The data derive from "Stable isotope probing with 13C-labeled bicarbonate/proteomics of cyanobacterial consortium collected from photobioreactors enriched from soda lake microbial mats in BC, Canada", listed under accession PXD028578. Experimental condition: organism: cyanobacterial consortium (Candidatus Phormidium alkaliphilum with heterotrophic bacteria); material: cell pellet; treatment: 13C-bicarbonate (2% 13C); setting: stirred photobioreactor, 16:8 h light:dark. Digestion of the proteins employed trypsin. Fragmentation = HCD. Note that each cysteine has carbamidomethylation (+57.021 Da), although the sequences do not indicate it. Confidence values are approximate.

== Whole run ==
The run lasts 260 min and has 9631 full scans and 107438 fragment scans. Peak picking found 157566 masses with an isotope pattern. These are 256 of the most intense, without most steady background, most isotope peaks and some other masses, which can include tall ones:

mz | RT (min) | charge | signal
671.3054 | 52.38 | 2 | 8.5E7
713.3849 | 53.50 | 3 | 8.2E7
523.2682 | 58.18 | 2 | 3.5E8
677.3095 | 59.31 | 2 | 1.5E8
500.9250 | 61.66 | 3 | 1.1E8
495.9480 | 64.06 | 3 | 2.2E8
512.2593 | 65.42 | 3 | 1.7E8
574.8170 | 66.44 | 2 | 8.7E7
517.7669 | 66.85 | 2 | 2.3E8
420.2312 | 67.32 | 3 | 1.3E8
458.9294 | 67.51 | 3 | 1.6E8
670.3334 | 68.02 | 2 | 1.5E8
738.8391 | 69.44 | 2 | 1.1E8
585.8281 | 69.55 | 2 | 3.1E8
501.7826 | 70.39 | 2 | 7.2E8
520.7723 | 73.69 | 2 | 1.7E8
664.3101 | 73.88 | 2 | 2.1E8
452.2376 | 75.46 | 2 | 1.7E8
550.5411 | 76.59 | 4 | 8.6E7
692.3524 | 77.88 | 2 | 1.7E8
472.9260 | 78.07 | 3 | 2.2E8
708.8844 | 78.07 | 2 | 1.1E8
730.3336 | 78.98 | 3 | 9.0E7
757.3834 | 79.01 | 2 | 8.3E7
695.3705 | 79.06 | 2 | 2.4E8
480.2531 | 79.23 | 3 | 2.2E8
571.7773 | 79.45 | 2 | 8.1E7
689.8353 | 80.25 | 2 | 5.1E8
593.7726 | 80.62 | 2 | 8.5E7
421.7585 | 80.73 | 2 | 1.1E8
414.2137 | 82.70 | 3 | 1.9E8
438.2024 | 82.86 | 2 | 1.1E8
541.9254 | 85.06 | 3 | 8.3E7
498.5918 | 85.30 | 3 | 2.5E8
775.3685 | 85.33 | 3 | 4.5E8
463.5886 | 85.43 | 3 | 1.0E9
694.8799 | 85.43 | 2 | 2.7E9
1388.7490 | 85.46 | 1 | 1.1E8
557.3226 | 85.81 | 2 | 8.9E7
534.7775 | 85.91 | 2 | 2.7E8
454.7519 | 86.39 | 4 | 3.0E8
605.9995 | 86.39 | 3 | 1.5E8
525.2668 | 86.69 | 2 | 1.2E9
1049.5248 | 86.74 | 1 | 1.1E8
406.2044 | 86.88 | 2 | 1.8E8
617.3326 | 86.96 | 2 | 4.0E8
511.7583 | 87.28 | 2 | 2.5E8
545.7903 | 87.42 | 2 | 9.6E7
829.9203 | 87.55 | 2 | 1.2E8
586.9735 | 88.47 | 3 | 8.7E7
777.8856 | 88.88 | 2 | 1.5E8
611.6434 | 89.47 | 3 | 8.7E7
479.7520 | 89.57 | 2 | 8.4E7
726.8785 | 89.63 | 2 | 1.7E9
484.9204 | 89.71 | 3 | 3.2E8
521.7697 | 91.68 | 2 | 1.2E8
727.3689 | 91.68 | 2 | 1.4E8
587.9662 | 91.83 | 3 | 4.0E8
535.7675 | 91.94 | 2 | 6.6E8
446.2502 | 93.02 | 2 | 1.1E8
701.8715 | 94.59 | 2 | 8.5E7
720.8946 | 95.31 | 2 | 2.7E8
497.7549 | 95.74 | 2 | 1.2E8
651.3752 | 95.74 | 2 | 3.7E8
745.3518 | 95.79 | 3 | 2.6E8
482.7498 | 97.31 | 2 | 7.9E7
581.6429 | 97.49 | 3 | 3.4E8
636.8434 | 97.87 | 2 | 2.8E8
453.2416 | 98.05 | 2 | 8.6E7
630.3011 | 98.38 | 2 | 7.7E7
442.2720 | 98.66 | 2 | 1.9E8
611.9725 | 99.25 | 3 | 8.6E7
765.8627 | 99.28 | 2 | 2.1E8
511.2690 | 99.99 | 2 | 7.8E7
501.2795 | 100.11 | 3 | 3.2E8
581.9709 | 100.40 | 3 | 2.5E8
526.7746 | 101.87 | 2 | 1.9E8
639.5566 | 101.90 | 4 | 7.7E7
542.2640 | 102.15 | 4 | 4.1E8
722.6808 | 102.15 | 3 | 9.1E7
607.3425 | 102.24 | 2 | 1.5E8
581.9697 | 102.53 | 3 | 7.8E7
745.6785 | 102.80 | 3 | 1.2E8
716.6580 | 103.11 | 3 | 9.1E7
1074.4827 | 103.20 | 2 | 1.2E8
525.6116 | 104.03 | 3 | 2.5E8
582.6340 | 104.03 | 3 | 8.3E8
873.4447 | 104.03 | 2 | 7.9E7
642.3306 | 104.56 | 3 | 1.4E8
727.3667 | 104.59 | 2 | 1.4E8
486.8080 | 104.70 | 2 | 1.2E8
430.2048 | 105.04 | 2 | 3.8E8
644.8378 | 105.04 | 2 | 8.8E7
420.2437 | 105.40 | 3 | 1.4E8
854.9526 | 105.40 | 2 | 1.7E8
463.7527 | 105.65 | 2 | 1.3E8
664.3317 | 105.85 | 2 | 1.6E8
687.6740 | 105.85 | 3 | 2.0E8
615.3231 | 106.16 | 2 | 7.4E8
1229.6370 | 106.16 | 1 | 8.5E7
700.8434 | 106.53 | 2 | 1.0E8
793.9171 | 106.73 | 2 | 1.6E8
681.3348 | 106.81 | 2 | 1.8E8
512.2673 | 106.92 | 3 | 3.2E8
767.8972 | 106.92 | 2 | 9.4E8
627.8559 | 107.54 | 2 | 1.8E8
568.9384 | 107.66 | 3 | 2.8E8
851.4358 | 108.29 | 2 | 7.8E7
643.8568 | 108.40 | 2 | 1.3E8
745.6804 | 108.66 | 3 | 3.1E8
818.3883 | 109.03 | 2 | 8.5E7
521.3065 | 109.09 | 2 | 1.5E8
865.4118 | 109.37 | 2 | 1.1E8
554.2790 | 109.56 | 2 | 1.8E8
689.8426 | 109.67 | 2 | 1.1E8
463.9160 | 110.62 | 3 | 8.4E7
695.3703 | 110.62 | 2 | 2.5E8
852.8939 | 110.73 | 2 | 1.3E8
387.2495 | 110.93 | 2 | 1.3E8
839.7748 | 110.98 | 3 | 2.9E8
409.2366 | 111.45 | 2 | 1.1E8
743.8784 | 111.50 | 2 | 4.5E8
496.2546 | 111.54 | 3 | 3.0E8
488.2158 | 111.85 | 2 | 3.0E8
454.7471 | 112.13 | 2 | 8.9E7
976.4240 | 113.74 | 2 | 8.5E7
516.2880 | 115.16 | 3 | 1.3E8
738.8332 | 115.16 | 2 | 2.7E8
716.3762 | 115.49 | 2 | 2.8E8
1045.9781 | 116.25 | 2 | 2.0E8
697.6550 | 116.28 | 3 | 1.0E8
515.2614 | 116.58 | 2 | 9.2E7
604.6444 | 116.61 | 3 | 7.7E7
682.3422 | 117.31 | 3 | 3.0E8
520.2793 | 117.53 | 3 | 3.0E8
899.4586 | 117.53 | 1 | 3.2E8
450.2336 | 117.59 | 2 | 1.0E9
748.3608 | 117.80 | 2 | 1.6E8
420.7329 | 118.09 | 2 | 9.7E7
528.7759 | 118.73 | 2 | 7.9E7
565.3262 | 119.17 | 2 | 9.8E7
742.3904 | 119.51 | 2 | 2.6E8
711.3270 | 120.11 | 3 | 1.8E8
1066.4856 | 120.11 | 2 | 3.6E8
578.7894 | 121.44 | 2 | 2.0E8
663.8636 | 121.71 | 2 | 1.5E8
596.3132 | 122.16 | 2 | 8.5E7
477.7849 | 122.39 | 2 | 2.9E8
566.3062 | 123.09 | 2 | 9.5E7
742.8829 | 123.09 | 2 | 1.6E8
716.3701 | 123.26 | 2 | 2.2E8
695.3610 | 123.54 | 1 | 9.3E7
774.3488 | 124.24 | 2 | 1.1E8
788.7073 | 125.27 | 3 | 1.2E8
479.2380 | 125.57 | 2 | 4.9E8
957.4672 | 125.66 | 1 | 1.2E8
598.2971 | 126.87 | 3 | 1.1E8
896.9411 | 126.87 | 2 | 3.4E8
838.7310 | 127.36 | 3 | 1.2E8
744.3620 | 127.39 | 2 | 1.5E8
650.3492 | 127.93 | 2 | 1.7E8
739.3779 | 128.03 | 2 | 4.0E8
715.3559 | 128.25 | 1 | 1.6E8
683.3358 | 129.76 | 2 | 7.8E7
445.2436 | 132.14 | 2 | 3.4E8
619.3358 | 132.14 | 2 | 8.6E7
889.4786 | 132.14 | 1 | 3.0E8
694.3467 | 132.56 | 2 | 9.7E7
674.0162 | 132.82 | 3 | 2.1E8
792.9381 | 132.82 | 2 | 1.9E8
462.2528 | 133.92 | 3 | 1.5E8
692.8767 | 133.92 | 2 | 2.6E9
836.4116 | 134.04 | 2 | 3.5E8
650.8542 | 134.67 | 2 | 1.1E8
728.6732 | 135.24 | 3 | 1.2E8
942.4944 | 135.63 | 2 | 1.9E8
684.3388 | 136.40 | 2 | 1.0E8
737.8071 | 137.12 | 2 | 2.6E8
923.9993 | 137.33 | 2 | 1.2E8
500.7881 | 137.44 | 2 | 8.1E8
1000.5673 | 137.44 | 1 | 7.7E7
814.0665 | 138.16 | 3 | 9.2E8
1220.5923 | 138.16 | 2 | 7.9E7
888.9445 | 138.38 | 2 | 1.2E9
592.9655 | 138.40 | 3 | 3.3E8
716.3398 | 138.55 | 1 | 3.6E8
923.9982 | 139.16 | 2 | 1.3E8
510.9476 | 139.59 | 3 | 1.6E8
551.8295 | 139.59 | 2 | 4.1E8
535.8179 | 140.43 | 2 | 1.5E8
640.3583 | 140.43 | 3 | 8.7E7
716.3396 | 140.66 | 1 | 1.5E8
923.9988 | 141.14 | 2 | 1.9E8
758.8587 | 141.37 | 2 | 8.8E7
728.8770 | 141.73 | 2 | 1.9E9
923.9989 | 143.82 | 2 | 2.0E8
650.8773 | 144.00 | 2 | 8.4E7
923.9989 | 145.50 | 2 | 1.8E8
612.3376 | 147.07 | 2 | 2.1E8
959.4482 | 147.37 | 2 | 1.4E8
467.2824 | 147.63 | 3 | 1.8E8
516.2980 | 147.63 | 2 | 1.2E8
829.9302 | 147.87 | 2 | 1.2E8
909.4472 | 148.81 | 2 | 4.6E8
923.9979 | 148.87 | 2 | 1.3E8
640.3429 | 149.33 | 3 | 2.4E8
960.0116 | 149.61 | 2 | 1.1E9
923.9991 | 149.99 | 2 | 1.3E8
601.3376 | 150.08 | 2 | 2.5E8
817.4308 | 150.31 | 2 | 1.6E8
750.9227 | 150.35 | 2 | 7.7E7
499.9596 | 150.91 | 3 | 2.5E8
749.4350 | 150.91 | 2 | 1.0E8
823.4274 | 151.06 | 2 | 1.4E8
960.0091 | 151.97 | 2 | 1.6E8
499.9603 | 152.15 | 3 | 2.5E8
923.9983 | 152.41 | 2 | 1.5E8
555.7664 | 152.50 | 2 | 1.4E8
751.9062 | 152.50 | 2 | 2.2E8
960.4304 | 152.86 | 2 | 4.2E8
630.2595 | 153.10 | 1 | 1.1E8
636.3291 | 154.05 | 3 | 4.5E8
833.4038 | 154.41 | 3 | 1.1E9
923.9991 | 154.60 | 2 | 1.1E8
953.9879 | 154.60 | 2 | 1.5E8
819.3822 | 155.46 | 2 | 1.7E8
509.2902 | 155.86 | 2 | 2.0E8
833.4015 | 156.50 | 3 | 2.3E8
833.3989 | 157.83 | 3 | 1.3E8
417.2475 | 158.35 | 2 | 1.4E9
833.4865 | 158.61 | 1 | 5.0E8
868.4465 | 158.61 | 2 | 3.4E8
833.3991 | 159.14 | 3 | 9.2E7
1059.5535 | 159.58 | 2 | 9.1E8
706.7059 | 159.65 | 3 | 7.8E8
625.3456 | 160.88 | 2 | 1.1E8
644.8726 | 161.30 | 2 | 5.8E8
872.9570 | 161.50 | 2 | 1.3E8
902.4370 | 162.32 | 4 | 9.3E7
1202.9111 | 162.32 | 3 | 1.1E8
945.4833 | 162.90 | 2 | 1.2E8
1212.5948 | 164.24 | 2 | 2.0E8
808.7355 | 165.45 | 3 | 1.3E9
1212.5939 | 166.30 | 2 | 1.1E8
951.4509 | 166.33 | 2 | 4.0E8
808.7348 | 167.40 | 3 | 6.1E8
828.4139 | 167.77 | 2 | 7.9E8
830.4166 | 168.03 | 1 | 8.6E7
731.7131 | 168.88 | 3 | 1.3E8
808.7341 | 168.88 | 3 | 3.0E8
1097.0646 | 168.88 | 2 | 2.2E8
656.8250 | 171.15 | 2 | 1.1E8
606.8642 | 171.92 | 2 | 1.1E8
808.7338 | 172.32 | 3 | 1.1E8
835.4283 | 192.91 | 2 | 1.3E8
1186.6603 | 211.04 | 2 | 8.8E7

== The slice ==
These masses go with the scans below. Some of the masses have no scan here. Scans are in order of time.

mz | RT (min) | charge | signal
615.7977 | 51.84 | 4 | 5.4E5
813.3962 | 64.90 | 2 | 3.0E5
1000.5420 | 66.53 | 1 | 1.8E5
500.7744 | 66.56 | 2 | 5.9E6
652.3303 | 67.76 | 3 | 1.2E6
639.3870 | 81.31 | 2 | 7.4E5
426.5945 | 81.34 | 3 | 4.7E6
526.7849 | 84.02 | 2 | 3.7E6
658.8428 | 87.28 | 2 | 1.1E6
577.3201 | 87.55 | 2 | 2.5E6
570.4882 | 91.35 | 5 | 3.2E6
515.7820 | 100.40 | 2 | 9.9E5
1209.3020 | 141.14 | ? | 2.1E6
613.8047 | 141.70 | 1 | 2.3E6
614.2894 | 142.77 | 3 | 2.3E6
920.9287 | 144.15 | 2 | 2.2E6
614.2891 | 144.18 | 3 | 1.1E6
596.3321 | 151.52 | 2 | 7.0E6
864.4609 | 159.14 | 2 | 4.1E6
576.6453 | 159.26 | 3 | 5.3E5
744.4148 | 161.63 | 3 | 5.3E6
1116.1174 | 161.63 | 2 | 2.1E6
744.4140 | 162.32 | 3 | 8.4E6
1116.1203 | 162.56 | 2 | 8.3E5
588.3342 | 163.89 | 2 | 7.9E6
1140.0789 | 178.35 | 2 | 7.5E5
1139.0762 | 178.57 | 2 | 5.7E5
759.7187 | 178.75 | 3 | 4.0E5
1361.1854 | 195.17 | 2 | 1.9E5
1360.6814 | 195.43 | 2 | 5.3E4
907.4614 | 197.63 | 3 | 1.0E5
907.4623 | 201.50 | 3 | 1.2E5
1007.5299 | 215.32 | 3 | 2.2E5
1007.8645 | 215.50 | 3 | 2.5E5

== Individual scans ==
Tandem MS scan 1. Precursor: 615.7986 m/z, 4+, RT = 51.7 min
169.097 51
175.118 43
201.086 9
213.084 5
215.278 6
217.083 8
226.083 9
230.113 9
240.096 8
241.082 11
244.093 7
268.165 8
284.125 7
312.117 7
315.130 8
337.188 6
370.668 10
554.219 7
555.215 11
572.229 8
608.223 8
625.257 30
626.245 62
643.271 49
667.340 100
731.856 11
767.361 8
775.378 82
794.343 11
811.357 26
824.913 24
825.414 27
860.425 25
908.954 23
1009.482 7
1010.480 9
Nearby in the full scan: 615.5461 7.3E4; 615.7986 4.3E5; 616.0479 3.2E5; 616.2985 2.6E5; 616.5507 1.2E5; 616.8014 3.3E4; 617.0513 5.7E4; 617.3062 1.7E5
Candidates: no peptide assigned

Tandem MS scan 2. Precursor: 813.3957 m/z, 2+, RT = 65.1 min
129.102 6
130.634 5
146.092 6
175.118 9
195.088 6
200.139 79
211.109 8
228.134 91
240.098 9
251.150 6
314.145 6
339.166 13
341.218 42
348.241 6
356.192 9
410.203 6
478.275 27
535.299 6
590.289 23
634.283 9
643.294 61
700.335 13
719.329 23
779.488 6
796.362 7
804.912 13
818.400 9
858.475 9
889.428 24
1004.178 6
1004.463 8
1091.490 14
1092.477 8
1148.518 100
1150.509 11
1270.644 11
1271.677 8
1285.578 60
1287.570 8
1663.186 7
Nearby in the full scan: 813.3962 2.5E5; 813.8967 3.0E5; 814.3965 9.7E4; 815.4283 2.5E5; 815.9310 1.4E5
Candidates:
1. NLIHGSDAVETANRE: almost certain, 99%
Fragment annotation: 195.09 = internal HG, 200.14 = a2, 211.11 = b2-NH3, 228.13 = b2, 251.15 = internal IH, 341.22 = b3, 478.28 = b4, 535.30 = b5, 590.29 = y5, 634.28 = y12-H2O++, 643.29 = y12++, 719.33 = y6, 818.40 = y7, 889.43 = y8, 1004.46 = y9, 1091.49 = y10, 1148.52 = y11, 1285.58 = y12

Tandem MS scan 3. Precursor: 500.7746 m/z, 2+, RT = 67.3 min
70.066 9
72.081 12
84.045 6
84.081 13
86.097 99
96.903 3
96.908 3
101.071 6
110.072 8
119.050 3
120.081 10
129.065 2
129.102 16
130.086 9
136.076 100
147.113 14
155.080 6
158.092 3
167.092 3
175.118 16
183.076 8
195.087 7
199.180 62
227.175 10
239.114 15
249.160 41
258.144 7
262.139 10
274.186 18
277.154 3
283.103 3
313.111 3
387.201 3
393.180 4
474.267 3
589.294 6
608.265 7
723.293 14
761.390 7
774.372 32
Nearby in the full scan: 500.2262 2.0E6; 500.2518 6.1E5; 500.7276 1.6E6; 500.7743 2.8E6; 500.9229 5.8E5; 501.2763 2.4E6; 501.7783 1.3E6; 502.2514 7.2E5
Candidates:
1. LIGQDEAVR: almost certain, 98%
Fragment annotation: 72.08 = imm V, 84.05 = imm E-H2O, 86.10 = imm L/I, 101.07 = imm Q, 158.09 = y1-NH3, 175.12 = y1, 199.18 = a2, 227.18 = b2, 274.19 = y2, 474.27 = y4, 589.29 = y5, 774.37 = y7

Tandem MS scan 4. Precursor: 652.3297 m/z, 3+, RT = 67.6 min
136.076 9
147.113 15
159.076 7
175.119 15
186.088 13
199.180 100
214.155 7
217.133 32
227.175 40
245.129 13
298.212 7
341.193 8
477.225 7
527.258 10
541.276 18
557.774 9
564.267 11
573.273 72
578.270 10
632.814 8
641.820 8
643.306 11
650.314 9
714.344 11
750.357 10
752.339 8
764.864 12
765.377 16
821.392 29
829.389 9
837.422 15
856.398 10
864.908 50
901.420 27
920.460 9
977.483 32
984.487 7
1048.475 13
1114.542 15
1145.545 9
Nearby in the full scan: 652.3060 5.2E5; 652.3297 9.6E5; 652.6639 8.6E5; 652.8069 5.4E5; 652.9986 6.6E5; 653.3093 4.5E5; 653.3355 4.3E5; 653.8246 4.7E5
Candidates:
1. IIAETGAGQHGVATATACAR: almost certain, 99%
Fragment annotation: 175.12 = y1, 186.09 = internal GQ, 199.18 = a2, 227.18 = b2, 298.21 = b3, 477.23 = y4, 557.77 = y11++, 578.27 = y5, 650.31 = y13++, 714.34 = y15++, 750.36 = y7, 764.86 = y16++, 821.39 = y8, 829.39 = y17++, 856.40 = y18-NH3++, 864.91 = y18++, 920.46 = y9, 977.48 = y10, 1114.54 = y11
Probably mixed in: GTPFGGM[Oxidation]LGEGHK [z=2] - 147.11 = y1, 159.08 = b2, 341.19 = y3, 527.26 = y5, 901.42 = y9, 1145.55 = y11

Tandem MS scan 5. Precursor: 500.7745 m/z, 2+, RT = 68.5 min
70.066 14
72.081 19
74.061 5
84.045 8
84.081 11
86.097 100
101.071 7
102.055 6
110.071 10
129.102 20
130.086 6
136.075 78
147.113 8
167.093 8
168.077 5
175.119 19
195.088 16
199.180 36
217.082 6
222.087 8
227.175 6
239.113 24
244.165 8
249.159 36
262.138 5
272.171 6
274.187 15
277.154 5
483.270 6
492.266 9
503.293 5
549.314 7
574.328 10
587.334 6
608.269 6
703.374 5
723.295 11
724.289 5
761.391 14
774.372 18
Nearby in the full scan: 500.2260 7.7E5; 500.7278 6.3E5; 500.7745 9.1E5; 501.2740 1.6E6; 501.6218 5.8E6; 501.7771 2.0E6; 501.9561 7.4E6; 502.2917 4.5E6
Same precursor as scan 3. Recurring here: scan 3's b2, y1, y2 and y7.
Candidates:
1. LIGQDEAVR: highly likely, 90%
Fragment annotation: 72.08 = imm V, 84.05 = imm E-H2O, 86.10 = imm L/I, 101.07 = imm Q, 102.06 = imm E, 175.12 = y1, 199.18 = a2, 227.18 = b2, 274.19 = y2, 492.27 = precursor-NH3++, 774.37 = y7

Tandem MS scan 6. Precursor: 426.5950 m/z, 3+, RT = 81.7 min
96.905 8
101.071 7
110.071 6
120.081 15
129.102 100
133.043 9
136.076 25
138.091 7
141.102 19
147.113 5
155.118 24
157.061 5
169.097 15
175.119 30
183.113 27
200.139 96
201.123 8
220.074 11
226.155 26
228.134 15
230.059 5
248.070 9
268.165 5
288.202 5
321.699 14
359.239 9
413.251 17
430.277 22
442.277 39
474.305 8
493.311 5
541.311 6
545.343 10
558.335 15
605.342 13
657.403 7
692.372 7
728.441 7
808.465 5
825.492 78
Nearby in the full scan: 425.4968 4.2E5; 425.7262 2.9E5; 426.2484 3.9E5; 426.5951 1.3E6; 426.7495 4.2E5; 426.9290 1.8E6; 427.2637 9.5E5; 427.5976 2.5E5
Candidates:
1. NLPKPAVQAALR: almost certain, 99%
Fragment annotation: 101.07 = imm Q, 141.10 = internal PA-CO, 169.10 = internal PA, 175.12 = y1, 200.14 = a2, 226.16 = internal PK, 228.13 = b2, 268.17 = internal PAV, 288.20 = y2, 359.24 = y3, 413.25 = y8++, 430.28 = y4, 493.31 = internal PKPAV, 541.31 = y5-NH3, 558.34 = y5, 657.40 = y6, 728.44 = y7, 808.47 = y8-NH3, 825.49 = y8

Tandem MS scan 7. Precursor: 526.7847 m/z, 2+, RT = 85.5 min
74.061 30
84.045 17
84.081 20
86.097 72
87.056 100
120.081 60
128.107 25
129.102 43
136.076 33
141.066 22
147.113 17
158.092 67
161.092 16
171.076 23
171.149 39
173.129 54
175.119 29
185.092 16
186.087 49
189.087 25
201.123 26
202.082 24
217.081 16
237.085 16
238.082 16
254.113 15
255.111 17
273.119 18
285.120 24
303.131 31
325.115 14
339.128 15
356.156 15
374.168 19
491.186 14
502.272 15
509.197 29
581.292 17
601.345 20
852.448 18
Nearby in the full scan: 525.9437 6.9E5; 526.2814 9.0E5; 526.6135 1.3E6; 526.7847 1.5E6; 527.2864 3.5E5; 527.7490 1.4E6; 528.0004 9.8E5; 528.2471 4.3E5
Candidates:
1. VTSAIFEASK: highly likely, 90%
Fragment annotation: 74.06 = imm T, 84.05 = imm E-H2O, 84.08 = imm K-NH3, 86.10 = imm L/I, 120.08 = imm F, 129.10 = y1-H2O, 147.11 = y1, 173.13 = a2, 201.12 = b2, 581.29 = y5, 601.35 = b6-H2O, 852.45 = y8

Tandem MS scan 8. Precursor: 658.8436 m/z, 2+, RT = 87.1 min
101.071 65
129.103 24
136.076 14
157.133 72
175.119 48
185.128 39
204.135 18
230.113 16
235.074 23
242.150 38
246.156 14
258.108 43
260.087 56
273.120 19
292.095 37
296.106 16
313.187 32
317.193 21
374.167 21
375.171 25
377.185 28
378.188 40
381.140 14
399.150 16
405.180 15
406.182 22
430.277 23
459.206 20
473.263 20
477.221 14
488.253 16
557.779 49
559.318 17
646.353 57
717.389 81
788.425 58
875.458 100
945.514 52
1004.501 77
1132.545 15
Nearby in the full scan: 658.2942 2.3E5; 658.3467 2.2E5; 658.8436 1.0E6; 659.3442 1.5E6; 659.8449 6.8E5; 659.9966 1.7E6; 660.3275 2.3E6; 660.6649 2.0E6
Candidates:
1. ALQESAASELAAR: almost certain, 99%
Fragment annotation: 101.07 = imm Q, 157.13 = a2, 175.12 = y1, 185.13 = b2, 230.11 = internal SAA, 242.15 = internal LQ, 246.16 = y2, 258.11 = internal QE, 313.19 = b3, 317.19 = y3, 430.28 = y4, 557.78 = y11-H2O++, 559.32 = y5, 646.35 = y6, 717.39 = y7, 788.43 = y8, 875.46 = y9, 1004.50 = y10

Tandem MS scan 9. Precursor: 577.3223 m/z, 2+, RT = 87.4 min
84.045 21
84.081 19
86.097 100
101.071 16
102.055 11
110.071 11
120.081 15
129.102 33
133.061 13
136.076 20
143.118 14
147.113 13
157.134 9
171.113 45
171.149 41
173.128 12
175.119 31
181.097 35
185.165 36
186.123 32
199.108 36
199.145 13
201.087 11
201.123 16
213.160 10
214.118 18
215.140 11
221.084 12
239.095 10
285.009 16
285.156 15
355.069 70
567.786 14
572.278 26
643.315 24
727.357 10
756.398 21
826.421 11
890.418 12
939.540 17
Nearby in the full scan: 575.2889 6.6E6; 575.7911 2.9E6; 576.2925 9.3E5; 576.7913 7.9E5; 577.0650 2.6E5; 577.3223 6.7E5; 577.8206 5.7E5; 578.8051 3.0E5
Candidates:
1. IGVQLAPNGER: almost certain, 99%
Fragment annotation: 84.05 = imm E-H2O, 86.10 = imm L/I, 101.07 = imm Q, 102.06 = imm E, 143.12 = a2, 171.11 = b2, 175.12 = y1, 285.16 = internal GVQ, 572.28 = y5, 643.32 = y6, 756.40 = y7

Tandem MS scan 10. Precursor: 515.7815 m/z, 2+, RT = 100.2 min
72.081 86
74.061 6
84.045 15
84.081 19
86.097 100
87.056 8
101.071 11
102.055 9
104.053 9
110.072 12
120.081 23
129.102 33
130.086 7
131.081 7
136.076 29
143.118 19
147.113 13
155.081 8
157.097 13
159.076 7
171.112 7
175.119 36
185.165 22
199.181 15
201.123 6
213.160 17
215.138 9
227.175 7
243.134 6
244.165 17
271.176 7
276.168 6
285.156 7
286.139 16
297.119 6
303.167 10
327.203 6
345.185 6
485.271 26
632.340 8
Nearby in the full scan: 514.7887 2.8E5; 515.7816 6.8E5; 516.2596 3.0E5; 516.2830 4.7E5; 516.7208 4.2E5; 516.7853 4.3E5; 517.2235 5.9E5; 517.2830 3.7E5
Candidates:
1. VGELFPGPSK: almost certain, 99%
Fragment annotation: 72.08 = imm V, 84.05 = imm E-H2O, 84.08 = imm K-NH3, 86.10 = imm L/I, 102.06 = imm E, 120.08 = imm F, 129.10 = a2, 130.09 = y1-NH3, 147.11 = y1, 155.08 = internal PG, 157.10 = b2, 215.14 = internal EL-CO, 243.13 = internal EL, 286.14 = b3, 485.27 = y5, 632.34 = y6

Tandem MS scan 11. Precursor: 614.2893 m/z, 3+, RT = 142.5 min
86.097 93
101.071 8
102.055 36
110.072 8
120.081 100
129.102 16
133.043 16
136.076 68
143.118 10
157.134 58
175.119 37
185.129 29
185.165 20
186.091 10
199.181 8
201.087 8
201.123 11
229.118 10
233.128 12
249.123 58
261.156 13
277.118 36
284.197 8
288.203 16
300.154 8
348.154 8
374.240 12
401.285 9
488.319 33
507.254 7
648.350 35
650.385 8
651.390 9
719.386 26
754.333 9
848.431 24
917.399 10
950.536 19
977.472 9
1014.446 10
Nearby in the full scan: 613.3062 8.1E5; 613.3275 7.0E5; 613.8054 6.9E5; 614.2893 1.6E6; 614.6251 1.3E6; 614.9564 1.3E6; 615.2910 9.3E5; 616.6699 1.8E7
Candidates:
1. AIVEQCYEEACSLIR: almost certain, 99%
Fragment annotation: 86.10 = imm L/I, 101.07 = imm Q, 102.06 = imm E, 133.04 = imm C(cam), 136.08 = imm Y, 157.13 = a2, 175.12 = y1, 185.13 = b2, 201.09 = internal EA, 201.12 = internal SL, 229.12 = internal VE, 284.20 = b3, 288.20 = y2, 401.29 = y3, 488.32 = y4, 648.35 = y5, 719.39 = y6, 848.43 = y7, 977.47 = y8

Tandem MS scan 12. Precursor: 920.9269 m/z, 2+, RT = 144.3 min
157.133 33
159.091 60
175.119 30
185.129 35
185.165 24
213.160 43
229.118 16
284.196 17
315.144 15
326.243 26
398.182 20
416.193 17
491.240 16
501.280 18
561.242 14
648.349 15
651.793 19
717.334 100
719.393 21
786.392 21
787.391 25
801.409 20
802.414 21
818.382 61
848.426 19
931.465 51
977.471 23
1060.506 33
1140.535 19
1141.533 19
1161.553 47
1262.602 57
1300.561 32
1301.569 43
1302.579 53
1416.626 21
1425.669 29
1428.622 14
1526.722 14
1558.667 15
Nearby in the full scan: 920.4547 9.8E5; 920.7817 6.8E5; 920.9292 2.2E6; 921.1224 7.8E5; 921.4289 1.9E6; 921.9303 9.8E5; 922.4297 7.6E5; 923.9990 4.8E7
The same neutral mass as scan 11, in a different charge state, but 2 min later. The peaks in common include scan 11's b2, b3, y1, y5, y6, y7 and y8.
Candidates:
1. AIVEQCYEEACSLIR: highly likely, 90%
Fragment annotation: 157.13 = a2, 175.12 = y1, 185.13 = b2, 284.20 = b3, 648.35 = y5, 719.39 = y6, 848.43 = y7, 977.47 = y8, 1140.54 = y9, 1141.53 = y9 iso1, 1300.56 = y10, 1301.57 = y10 iso1, 1302.58 = y10 iso2, 1428.62 = y11

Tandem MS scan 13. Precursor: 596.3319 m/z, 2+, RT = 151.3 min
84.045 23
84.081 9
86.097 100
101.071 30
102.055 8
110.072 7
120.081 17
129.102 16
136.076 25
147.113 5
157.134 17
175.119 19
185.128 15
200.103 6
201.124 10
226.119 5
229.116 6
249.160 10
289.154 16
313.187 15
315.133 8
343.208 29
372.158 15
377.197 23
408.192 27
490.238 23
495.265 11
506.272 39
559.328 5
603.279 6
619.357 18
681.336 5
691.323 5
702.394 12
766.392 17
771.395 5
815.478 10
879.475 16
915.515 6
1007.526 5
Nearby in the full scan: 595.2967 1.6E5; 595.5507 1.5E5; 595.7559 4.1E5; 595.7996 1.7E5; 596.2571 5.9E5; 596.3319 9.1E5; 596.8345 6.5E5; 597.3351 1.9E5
Candidates:
1. LAQLM[Oxidation]LPFSR: almost certain, 99%
Fragment annotation: 84.05 = imm Q-NH3, 86.10 = imm L/I, 101.07 = imm Q, 120.08 = imm F, 157.13 = a2, 175.12 = y1, 185.13 = b2, 200.10 = internal AQ, 313.19 = b3, 495.27 = y8-H2O++, 506.27 = y4, 619.36 = y5, 702.39 = y6-CH4SO, 766.39 = y6, 815.48 = y7-CH4SO, 879.48 = y7, 1007.53 = y8

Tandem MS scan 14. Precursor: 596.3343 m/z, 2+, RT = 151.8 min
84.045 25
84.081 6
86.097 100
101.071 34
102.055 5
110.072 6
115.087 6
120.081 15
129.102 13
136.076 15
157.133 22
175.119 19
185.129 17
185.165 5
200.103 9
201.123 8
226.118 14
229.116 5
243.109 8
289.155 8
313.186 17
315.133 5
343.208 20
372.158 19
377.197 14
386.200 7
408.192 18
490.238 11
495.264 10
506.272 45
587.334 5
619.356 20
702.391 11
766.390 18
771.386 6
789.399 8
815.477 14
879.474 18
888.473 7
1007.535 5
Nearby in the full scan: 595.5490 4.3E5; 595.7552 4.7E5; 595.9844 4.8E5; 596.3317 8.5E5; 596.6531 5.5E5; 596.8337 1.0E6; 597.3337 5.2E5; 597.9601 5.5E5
The same precursor as scan 13. The peaks in common include that scan's b2, b3, y1, y4, y5, y6, y7 and y8.
Candidates:
1. LAQLM[Oxidation]LPFSR: almost certain, 99%
Fragment annotation: 84.05 = imm Q-NH3, 86.10 = imm L/I, 101.07 = imm Q, 120.08 = imm F, 157.13 = a2, 175.12 = y1, 185.13 = b2, 200.10 = internal AQ, 313.19 = b3, 495.26 = y8-H2O++, 506.27 = y4, 619.36 = y5, 702.39 = y6-CH4SO, 766.39 = y6, 815.48 = y7-CH4SO, 879.47 = y7, 1007.54 = y8

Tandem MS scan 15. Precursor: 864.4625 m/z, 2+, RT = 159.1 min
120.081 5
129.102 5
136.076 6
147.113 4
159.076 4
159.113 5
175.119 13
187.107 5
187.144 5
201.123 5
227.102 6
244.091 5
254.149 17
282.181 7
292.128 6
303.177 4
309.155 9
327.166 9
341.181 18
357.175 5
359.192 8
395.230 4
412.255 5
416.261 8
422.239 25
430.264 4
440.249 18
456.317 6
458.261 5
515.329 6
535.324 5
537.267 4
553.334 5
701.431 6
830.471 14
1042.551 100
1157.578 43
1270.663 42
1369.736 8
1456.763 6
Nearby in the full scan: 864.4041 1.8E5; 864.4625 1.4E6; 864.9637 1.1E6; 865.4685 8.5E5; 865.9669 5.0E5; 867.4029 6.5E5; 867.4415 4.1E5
Candidates:
1. GTLSVLDPEESVVVQR: almost certain, 99%
Fragment annotation: 159.08 = b2, 159.11 = internal SV-CO, 175.12 = y1, 187.11 = internal SV, 201.12 = internal LS, 227.10 = internal PE, 254.15 = b3-H2O, 303.18 = y2, 341.18 = b4-H2O, 359.19 = b4, 430.26 = a5, 440.25 = b5-H2O, 458.26 = b5, 553.33 = b6-H2O, 1042.55 = y9, 1157.58 = y10, 1270.66 = y11, 1369.74 = y12, 1456.76 = y13

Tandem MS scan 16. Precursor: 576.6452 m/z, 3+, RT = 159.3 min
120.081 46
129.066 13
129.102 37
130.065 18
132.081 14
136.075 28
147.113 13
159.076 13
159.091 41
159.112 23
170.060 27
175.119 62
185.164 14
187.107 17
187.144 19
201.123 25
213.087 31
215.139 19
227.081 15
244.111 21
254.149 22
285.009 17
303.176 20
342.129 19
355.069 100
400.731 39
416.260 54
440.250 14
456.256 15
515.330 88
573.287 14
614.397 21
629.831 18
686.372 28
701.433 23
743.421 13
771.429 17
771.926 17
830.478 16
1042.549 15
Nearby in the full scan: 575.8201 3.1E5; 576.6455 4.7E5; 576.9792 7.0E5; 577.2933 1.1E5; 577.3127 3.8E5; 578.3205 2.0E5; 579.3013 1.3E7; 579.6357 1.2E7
The same neutral mass as scan 15, in a different charge state and at about the same time. Shared peaks include that scan's b2, y1, y2 and y9.
Candidates:
1. GTLSVLDPEESVVVQR: highly likely, 90%
Fragment annotation: 159.08 = b2, 175.12 = y1, 254.15 = b3-H2O, 303.18 = y2, 440.25 = b5-H2O, 686.37 = b7, 1042.55 = y9

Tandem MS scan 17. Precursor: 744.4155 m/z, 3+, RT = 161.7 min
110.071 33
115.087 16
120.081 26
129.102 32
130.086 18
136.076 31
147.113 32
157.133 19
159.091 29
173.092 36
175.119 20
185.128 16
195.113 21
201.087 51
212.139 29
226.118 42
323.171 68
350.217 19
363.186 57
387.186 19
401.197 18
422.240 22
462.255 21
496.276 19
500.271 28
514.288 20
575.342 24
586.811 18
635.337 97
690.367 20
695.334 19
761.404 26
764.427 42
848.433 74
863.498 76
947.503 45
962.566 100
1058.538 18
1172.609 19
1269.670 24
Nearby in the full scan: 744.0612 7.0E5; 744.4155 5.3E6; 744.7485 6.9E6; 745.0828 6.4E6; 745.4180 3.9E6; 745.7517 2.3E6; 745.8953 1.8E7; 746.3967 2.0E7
Candidates:
1. AEITVLHVVPPQVSADLVSEK: almost certain, 99%
Fragment annotation: 110.07 = imm H, 129.10 = y1-H2O, 130.09 = y1-NH3, 147.11 = y1, 173.09 = a2, 195.11 = internal PP, 201.09 = b2, 226.12 = internal PQ, 323.17 = internal PPQ, 350.22 = internal VLH, 363.19 = y3, 387.19 = internal SADL, 422.24 = internal VPPQ, 462.26 = y4, 496.28 = b5-H2O, 514.29 = b5, 575.34 = y5, 586.81 = y11++, 635.34 = y12++, 690.37 = y6, 761.40 = y7, 764.43 = b7, 848.43 = y8, 863.50 = b8, 947.50 = y9, 962.57 = b9, 1058.54 = y10-NH3, 1172.61 = y11, 1269.67 = y12

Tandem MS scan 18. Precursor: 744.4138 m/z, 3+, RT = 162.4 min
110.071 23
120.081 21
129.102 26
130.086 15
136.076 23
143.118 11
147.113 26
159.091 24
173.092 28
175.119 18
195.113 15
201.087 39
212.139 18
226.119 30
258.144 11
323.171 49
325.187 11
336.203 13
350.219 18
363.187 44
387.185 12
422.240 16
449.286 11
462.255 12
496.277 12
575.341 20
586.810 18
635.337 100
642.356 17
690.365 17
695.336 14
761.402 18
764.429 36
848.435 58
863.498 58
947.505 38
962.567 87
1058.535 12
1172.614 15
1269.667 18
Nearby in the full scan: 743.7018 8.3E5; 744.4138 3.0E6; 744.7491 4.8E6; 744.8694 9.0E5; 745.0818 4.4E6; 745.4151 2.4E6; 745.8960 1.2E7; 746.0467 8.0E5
Same precursor as scan 17. The peaks in common include that scan's y6, y7, y8, y9, y11, y11++, y12 and y12++.
Candidates:
1. AEITVLHVVPPQVSADLVSEK: almost certain, 99%
Fragment annotation: 110.07 = imm H, 129.10 = y1-H2O, 130.09 = y1-NH3, 147.11 = y1, 173.09 = a2, 195.11 = internal PP, 201.09 = b2, 226.12 = internal PQ, 258.14 = y2-H2O, 323.17 = internal PPQ, 325.19 = internal PQV, 336.20 = internal HVV, 350.22 = internal VLH, 363.19 = y3, 387.19 = internal SADL, 422.24 = internal VPPQ, 449.29 = internal VLHV, 462.26 = y4, 496.28 = b5-H2O, 575.34 = y5, 586.81 = y11++, 635.34 = y12++, 690.37 = y6, 761.40 = y7, 764.43 = b7, 848.44 = y8, 863.50 = b8, 947.51 = y9, 962.57 = b9, 1058.54 = y10-NH3, 1172.61 = y11, 1269.67 = y12

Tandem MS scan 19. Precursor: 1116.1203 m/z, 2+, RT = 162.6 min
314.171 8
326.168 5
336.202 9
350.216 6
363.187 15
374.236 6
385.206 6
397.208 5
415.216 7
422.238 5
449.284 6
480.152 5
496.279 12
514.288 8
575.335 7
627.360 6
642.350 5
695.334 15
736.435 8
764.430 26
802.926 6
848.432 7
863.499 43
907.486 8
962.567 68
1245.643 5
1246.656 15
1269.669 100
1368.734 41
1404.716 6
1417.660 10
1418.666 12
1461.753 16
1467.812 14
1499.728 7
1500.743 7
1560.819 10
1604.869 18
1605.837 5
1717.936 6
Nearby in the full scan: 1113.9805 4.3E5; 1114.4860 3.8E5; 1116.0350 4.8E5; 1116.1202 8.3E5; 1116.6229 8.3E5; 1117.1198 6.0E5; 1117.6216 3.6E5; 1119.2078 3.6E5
Same neutral mass as scan 17, at another charge. The peaks in common include that scan's b5, b7, b8, b9, y3, y5, y8 and y12.
Candidates:
1. AEITVLHVVPPQVSADLVSEK: almost certain, 99%
Fragment annotation: 314.17 = b3, 336.20 = internal HVV, 350.22 = internal VLH, 363.19 = y3, 397.21 = b4-H2O, 415.22 = b4, 422.24 = internal VPPQ, 449.28 = internal VLHV, 496.28 = b5-H2O, 514.29 = b5, 575.34 = y5, 627.36 = b6, 736.44 = a7, 764.43 = b7, 802.93 = y15++, 848.43 = y8, 863.50 = b8, 962.57 = b9, 1269.67 = y12, 1368.73 = y13, 1467.81 = y14, 1604.87 = y15, 1717.94 = y16

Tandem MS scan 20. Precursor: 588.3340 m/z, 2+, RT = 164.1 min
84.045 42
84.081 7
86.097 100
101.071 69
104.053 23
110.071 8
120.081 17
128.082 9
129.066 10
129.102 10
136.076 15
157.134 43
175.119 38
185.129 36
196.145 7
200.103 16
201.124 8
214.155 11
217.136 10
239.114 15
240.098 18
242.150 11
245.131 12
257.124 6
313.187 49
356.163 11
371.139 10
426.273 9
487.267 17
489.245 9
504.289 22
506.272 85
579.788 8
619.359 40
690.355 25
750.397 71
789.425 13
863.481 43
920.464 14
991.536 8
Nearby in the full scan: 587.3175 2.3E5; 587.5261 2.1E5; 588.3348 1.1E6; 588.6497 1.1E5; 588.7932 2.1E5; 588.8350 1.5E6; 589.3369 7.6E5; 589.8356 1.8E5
Relative to scan 13, this peptide measures about 16.00 Da lighter. Recurring here: that scan's b2, b3, y1, y4 and y5. Shifted by that mass: scan 13's y6 to 750.40, y7 to 863.48, y8 to 991.54.
Candidates:
1. LAQLMLPFSR: almost certain, 99%
Fragment annotation: 84.05 = imm Q-NH3, 86.10 = imm L/I, 101.07 = imm Q, 104.05 = imm M, 120.08 = imm F, 157.13 = a2, 175.12 = y1, 185.13 = b2, 200.10 = internal AQ, 214.16 = internal QL-CO, 217.14 = internal LM-CO, 242.15 = internal QL, 245.13 = internal LM, 313.19 = b3, 426.27 = b4, 487.27 = y8-H2O++, 489.25 = y4-NH3, 506.27 = y4, 619.36 = y5, 750.40 = y6, 863.48 = y7, 991.54 = y8

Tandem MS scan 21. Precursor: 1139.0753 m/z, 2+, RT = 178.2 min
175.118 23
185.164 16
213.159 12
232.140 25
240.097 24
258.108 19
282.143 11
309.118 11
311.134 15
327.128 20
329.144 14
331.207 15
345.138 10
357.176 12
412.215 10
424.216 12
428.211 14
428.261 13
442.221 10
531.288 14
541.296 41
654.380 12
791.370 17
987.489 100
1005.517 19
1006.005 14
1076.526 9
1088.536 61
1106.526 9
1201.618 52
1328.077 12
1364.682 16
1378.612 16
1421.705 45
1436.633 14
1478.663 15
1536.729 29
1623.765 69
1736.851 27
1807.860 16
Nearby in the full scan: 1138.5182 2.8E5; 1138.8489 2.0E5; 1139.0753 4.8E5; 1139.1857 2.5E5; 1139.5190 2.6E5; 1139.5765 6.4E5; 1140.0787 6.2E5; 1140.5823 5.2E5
Candidates:
1. IVEQALSDGYLTPVMEAEVGR: almost certain, 99%
Fragment annotation: 175.12 = y1, 185.16 = a2, 213.16 = b2, 232.14 = y2, 240.10 = internal EQ-H2O, 258.11 = internal EQ, 311.13 = internal EQA-H2O, 329.14 = internal EQA, 331.21 = y3, 357.18 = internal VEQ, 428.21 = internal VEQA, 531.29 = y5, 541.30 = b5, 654.38 = b6, 791.37 = y7, 987.49 = y9, 1076.53 = b10, 1088.54 = y10, 1201.62 = y11, 1364.68 = y12, 1421.71 = y13, 1536.73 = y14, 1623.77 = y15, 1736.85 = y16

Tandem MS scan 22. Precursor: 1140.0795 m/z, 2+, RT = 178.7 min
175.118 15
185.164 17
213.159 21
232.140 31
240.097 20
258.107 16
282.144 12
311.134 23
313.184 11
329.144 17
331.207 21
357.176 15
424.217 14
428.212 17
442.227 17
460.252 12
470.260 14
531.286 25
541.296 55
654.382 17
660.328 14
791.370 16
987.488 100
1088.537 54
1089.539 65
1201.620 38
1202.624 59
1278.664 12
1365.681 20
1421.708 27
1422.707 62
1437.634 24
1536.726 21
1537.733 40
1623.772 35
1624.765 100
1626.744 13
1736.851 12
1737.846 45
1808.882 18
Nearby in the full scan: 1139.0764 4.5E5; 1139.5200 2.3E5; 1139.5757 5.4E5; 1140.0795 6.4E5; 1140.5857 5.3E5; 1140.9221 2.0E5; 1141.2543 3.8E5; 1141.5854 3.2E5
Candidates:
1. IVEQALSDGYLTPVMEAEVGR selected as M+2: almost certain, 99%
Fragment annotation: 175.12 = y1, 185.16 = a2, 213.16 = b2, 232.14 = y2, 240.10 = internal EQ-H2O, 258.11 = internal EQ, 311.13 = internal EQA-H2O, 313.18 = internal QAL, 329.14 = internal EQA, 331.21 = y3, 357.18 = internal VEQ, 428.21 = internal VEQA, 442.23 = internal EQAL, 460.25 = y4, 470.26 = b4, 531.29 = y5, 541.30 = b5, 654.38 = b6, 660.33 = y6, 791.37 = y7, 987.49 = y9, 1088.54 = y10, 1089.54 = y10 iso1, 1201.62 = y11, 1202.62 = y11 iso1, 1421.71 = y13, 1422.71 = y13 iso1, 1536.73 = y14, 1537.73 = y14 iso1, 1623.77 = y15, 1624.77 = y15 iso1, 1736.85 = y16, 1737.85 = y16 iso1

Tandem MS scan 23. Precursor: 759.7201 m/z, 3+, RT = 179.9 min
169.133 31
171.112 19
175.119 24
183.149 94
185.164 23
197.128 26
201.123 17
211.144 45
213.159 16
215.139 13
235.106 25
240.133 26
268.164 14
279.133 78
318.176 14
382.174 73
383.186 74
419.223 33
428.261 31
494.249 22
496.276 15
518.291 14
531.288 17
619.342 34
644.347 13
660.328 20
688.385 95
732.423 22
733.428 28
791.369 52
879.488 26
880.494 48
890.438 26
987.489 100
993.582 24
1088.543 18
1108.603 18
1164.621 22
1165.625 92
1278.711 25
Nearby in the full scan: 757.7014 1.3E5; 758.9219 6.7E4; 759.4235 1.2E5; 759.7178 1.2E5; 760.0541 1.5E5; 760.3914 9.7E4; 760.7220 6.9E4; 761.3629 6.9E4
The same neutral mass as scan 21, at another charge, but 2 min later. Recurring here: scan 21's b2, y1, y5, y7, y9 and y10.
Candidates:
1. IVEQALSDGYLTPVMEAEVGR: highly likely, 90%
Fragment annotation: 175.12 = y1, 185.16 = a2, 213.16 = b2, 494.25 = y9++, 531.29 = y5, 660.33 = y6, 791.37 = y7, 890.44 = y8, 987.49 = y9, 1088.54 = y10

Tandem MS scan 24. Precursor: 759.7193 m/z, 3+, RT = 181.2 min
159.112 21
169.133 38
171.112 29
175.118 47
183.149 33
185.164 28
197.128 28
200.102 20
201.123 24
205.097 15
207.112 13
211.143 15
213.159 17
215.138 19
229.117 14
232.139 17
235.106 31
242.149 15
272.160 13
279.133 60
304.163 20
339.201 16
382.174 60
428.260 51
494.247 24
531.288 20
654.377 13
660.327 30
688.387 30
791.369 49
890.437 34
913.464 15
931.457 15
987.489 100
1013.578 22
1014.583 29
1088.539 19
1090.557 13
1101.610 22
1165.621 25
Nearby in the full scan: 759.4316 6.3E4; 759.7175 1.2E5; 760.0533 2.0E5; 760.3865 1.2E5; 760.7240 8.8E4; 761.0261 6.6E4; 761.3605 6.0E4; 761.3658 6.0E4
Same neutral mass as scan 21, at another charge, but 3 min later. Shared peaks include that scan's b2, b6, y1, y2, y5, y7, y9 and y10.
Candidates:
1. IVEQALSDGYLTPVMEAEVGR: almost certain, 99%
Fragment annotation: 175.12 = y1, 185.16 = a2, 213.16 = b2, 232.14 = y2, 272.16 = internal ALS, 494.25 = y9++, 531.29 = y5, 654.38 = b6, 660.33 = y6, 791.37 = y7, 890.44 = y8, 913.46 = b9, 987.49 = y9, 1088.54 = y10

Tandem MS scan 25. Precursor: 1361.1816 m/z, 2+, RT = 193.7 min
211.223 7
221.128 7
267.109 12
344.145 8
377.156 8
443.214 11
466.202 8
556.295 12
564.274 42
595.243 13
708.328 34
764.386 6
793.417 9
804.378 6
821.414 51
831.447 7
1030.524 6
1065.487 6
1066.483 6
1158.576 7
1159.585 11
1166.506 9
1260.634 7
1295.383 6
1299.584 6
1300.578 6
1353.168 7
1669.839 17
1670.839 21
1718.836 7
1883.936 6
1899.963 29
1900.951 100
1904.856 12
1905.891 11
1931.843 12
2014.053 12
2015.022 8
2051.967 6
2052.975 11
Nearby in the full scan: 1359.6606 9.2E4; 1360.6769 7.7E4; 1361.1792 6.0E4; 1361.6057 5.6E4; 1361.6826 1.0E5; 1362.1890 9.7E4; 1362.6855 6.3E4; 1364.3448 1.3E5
Candidates:
1. HEQAELIPANN[Deamidated]ETSLLEWLQATGR: about even, 40%
2. HEQAELIPAN[Deamidated]NETSLLEWLQATGR: less likely, 30%
3. HEQAELIPANNETSLLEWLQATGR selected as M+1: less likely, 5%
Fragment annotation (first sequence): 267.11 = b2, 377.16 = b3-H2O, 466.20 = b4, 595.24 = b5, 708.33 = b6, 793.42 = a7, 804.38 = b7-NH3, 821.41 = b7, 831.45 = y7, 1159.59 = b20++, 1883.94 = y17-NH3, 1900.95 = y17, 2014.05 = y18

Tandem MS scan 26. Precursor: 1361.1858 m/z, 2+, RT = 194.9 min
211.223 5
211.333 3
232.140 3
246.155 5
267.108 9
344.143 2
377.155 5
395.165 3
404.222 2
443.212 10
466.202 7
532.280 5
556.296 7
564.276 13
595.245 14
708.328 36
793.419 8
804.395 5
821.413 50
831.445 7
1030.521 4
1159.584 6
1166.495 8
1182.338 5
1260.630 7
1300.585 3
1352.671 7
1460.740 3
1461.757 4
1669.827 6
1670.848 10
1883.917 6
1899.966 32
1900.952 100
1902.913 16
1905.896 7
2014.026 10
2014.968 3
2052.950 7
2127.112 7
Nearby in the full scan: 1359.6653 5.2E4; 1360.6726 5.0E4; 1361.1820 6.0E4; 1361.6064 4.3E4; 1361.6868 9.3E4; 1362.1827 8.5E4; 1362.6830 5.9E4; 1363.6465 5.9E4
Candidates:
1. HEQAELIPANN[Deamidated]ETSLLEWLQATGR: about even, 40%
2. HEQAELIPAN[Deamidated]NETSLLEWLQATGR: less likely, 25%
3. HEQAELIPANNETSLLEWLQATGR selected as M+1: less likely, 5%
Fragment annotation (first sequence): 232.14 = y2, 267.11 = b2, 377.16 = b3-H2O, 395.17 = b3, 404.22 = y4, 466.20 = b4, 532.28 = y5, 595.25 = b5, 708.33 = b6, 793.42 = a7, 804.40 = b7-NH3, 821.41 = b7, 831.45 = y7, 1159.58 = b20++, 1352.67 = precursor-NH3++, 1883.92 = y17-NH3, 1900.95 = y17, 2014.03 = y18, 2127.11 = y19

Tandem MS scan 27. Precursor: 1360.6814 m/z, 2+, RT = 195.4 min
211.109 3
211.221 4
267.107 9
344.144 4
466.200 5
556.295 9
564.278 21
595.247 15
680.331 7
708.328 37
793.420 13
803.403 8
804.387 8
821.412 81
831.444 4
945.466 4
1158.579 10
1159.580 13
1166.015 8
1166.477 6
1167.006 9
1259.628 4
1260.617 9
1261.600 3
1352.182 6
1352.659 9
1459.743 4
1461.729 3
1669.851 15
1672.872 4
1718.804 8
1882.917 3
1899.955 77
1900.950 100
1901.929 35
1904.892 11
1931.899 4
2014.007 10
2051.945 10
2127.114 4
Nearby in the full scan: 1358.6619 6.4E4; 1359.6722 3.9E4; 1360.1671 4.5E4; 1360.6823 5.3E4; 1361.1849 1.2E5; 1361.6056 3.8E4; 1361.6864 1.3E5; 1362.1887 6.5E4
Candidates:
1. HEQAELIPANNETSLLEWLQATGR: highly likely, 90%
Fragment annotation: 267.11 = b2, 466.20 = b4, 595.25 = b5, 680.33 = a6, 708.33 = b6, 793.42 = a7, 803.40 = b7-H2O, 804.39 = b7-NH3, 821.41 = b7, 831.44 = y7, 945.47 = b17++, 1352.18 = precursor-NH3++, 1882.92 = y17-NH3, 1899.96 = y17, 1900.95 = y17 iso1

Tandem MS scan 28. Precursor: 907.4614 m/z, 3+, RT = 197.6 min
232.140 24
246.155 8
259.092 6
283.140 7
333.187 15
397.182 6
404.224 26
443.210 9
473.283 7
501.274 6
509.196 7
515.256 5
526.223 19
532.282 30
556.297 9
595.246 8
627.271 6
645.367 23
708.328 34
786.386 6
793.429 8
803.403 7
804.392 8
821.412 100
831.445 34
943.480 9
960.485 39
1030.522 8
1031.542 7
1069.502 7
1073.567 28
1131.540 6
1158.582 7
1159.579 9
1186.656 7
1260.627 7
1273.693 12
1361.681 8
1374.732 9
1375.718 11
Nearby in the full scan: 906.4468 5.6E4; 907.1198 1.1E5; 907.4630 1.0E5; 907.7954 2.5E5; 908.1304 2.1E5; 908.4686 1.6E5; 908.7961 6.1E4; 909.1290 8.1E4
The same neutral mass as scan 27, at another charge, but 2 min later. The peaks in common include scan 27's b5, b6, b7 and y7.
Candidates:
1. HEQAELIPANNETSLLEWLQATGR: almost certain, 99%
Fragment annotation: 232.14 = y2, 283.14 = internal PAN, 333.19 = y3, 397.18 = internal PANN, 404.22 = y4, 515.26 = y5-NH3, 526.22 = internal PANNE, 532.28 = y5, 595.25 = b5, 627.27 = internal PANNET, 645.37 = y6, 708.33 = b6, 803.40 = b7-H2O, 804.39 = b7-NH3, 821.41 = b7, 831.45 = y7, 960.49 = y8, 1073.57 = y9, 1186.66 = y10, 1273.69 = y11, 1374.73 = y12

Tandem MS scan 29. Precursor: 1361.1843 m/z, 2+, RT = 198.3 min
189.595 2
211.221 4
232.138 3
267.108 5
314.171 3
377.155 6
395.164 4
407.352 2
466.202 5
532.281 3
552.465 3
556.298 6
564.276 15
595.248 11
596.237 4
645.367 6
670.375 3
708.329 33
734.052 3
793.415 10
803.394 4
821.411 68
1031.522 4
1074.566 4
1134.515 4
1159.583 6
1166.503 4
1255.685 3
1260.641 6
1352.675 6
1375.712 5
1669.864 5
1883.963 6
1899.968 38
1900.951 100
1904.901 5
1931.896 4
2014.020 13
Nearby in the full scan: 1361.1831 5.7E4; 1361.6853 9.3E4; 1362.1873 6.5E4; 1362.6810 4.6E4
Candidates:
1. HEQAELIPANN[Deamidated]ETSLLEWLQATGR: less likely, 35%
2. HEQAELIPANNETSLLEWLQATGR selected as M+1: less likely, 30%
3. HEQAELIPAN[Deamidated]NETSLLEWLQATGR: less likely, 25%
Fragment annotation (first sequence): 232.14 = y2, 267.11 = b2, 314.17 = internal AEL, 377.16 = b3-H2O, 395.16 = b3, 466.20 = b4, 532.28 = y5, 595.25 = b5, 645.37 = y6, 708.33 = b6, 793.42 = a7, 803.39 = b7-H2O, 821.41 = b7, 1159.58 = b20++, 1255.69 = y11-H2O, 1352.68 = precursor-NH3++, 1900.95 = y17, 2014.02 = y18

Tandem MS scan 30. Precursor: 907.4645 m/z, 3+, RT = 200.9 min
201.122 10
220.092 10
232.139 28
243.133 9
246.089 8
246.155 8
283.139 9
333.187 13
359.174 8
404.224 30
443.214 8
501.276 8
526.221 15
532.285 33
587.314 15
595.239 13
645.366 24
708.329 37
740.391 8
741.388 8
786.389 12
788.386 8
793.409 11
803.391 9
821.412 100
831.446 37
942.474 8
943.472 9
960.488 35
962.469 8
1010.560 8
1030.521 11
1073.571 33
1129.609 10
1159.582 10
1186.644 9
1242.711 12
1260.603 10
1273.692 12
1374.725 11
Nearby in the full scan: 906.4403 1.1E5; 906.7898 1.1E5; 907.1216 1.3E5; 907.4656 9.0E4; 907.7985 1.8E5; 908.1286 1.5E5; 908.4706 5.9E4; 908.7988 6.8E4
Same precursor as scan 28, but 3 min later. Recurring here: scan 28's y5, y6, y7, y8, y9, y10, y11 and y12.
Candidates:
1. HEQAELIPANNETSLLEWLQATGR: highly likely, 90%
Fragment annotation: 201.12 = internal SL, 232.14 = y2, 243.13 = internal EL, 283.14 = internal PAN, 333.19 = y3, 404.22 = y4, 526.22 = internal PANNE, 532.29 = y5, 645.37 = y6, 708.33 = b6, 821.41 = b7, 831.45 = y7, 942.47 = y8-H2O, 943.47 = y8-H2O iso1, 960.49 = y8, 1073.57 = y9, 1186.64 = y10, 1273.69 = y11, 1374.73 = y12

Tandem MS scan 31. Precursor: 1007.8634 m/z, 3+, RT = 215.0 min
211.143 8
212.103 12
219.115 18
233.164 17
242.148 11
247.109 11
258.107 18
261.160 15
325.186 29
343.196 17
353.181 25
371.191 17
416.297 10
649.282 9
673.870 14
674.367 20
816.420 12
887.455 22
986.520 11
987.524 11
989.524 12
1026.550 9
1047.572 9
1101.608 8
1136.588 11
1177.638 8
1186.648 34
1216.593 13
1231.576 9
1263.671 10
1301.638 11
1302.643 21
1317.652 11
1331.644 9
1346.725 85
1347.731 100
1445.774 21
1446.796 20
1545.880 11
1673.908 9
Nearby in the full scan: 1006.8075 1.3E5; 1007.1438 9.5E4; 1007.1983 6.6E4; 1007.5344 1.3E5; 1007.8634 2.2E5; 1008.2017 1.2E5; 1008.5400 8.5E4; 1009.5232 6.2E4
Candidates:
1. EAGLYDPATGTGTLQVVPLFETVEDLKR selected as M+2: more likely than not, 70%
2. EAGLYDPATGTGTLQ[Deamidated]VVPLFETVEDLKR selected as M+1: less likely, 20%
Fragment annotation (first sequence): 242.15 = internal AGL, 258.11 = b3, 343.20 = a4, 353.18 = b4-H2O, 371.19 = b4, 416.30 = y3, 649.28 = b6, 673.87 = y11++, 674.37 = y11++ iso1, 989.52 = y8, 1136.59 = y9, 1177.64 = y22-NH3++, 1346.73 = y11, 1347.73 = y11 iso1

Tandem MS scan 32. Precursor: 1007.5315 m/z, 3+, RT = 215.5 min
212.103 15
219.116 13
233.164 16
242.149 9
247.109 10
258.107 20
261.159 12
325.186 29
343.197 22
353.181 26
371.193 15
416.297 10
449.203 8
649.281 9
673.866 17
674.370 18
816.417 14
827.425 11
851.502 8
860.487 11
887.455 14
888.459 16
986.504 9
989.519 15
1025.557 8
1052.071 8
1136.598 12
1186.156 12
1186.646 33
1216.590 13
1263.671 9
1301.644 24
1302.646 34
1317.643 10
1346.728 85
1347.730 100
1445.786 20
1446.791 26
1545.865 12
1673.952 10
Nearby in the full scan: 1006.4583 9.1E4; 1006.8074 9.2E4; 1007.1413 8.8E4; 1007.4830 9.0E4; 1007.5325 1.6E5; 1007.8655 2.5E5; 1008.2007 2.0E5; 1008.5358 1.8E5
Candidates:
1. EAGLYDPATGTGTLQVVPLFETVEDLKR selected as M+1: more likely than not, 80%
2. EAGLYDPATGTGTLQ[Deamidated]VVPLFETVEDLKR: less likely, 10%
Fragment annotation (first sequence): 242.15 = internal AGL, 258.11 = b3, 343.20 = a4, 353.18 = b4-H2O, 371.19 = b4, 416.30 = y3, 449.20 = internal GLYD, 649.28 = b6, 673.87 = y11++, 674.37 = y11++ iso1, 860.49 = y7, 989.52 = y8, 1136.60 = y9, 1186.16 = y22++, 1346.73 = y11, 1347.73 = y11 iso1, 1445.79 = y12, 1446.79 = y12 iso1

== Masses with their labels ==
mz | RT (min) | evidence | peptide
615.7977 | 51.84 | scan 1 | no label
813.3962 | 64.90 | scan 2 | NLIHGSDAVETANRE
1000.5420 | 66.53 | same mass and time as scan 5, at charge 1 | LIGQDEAVR
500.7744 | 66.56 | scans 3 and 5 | LIGQDEAVR
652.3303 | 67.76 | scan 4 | IIAETGAGQHGVATATACAR
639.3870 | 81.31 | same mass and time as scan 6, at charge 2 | NLPKPAVQAALR
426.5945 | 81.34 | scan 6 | NLPKPAVQAALR
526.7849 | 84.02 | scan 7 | VTSAIFEASK
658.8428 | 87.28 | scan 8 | ALQESAASELAAR
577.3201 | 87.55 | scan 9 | IGVQLAPNGER
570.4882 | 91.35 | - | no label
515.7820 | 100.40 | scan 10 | VGELFPGPSK
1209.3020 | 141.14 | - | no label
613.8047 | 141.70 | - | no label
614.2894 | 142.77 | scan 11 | AIVEQCYEEACSLIR
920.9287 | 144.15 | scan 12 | AIVEQCYEEACSLIR
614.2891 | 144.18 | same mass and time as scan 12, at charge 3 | AIVEQCYEEACSLIR
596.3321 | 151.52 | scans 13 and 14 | LAQLM[Oxidation]LPFSR
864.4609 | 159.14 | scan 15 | GTLSVLDPEESVVVQR
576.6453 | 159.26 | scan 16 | GTLSVLDPEESVVVQR
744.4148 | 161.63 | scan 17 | AEITVLHVVPPQVSADLVSEK
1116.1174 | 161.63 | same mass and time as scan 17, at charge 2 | AEITVLHVVPPQVSADLVSEK
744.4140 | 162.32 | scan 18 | AEITVLHVVPPQVSADLVSEK
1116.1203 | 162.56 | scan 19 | AEITVLHVVPPQVSADLVSEK
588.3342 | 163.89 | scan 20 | LAQLMLPFSR
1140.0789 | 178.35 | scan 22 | IVEQALSDGYLTPVMEAEVGR selected as M+2
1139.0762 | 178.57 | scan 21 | IVEQALSDGYLTPVMEAEVGR
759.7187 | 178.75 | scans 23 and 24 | IVEQALSDGYLTPVMEAEVGR
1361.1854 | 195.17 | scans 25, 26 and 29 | HEQAELIPANN[Deamidated]ETSLLEWLQATGR (only a guess)
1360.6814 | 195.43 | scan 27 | HEQAELIPANNETSLLEWLQATGR
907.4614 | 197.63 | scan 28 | HEQAELIPANNETSLLEWLQATGR
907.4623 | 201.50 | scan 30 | HEQAELIPANNETSLLEWLQATGR
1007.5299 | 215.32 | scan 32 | EAGLYDPATGTGTLQVVPLFETVEDLKR selected as M+1 (uncertain)
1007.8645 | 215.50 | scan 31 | EAGLYDPATGTGTLQVVPLFETVEDLKR selected as M+2 (uncertain)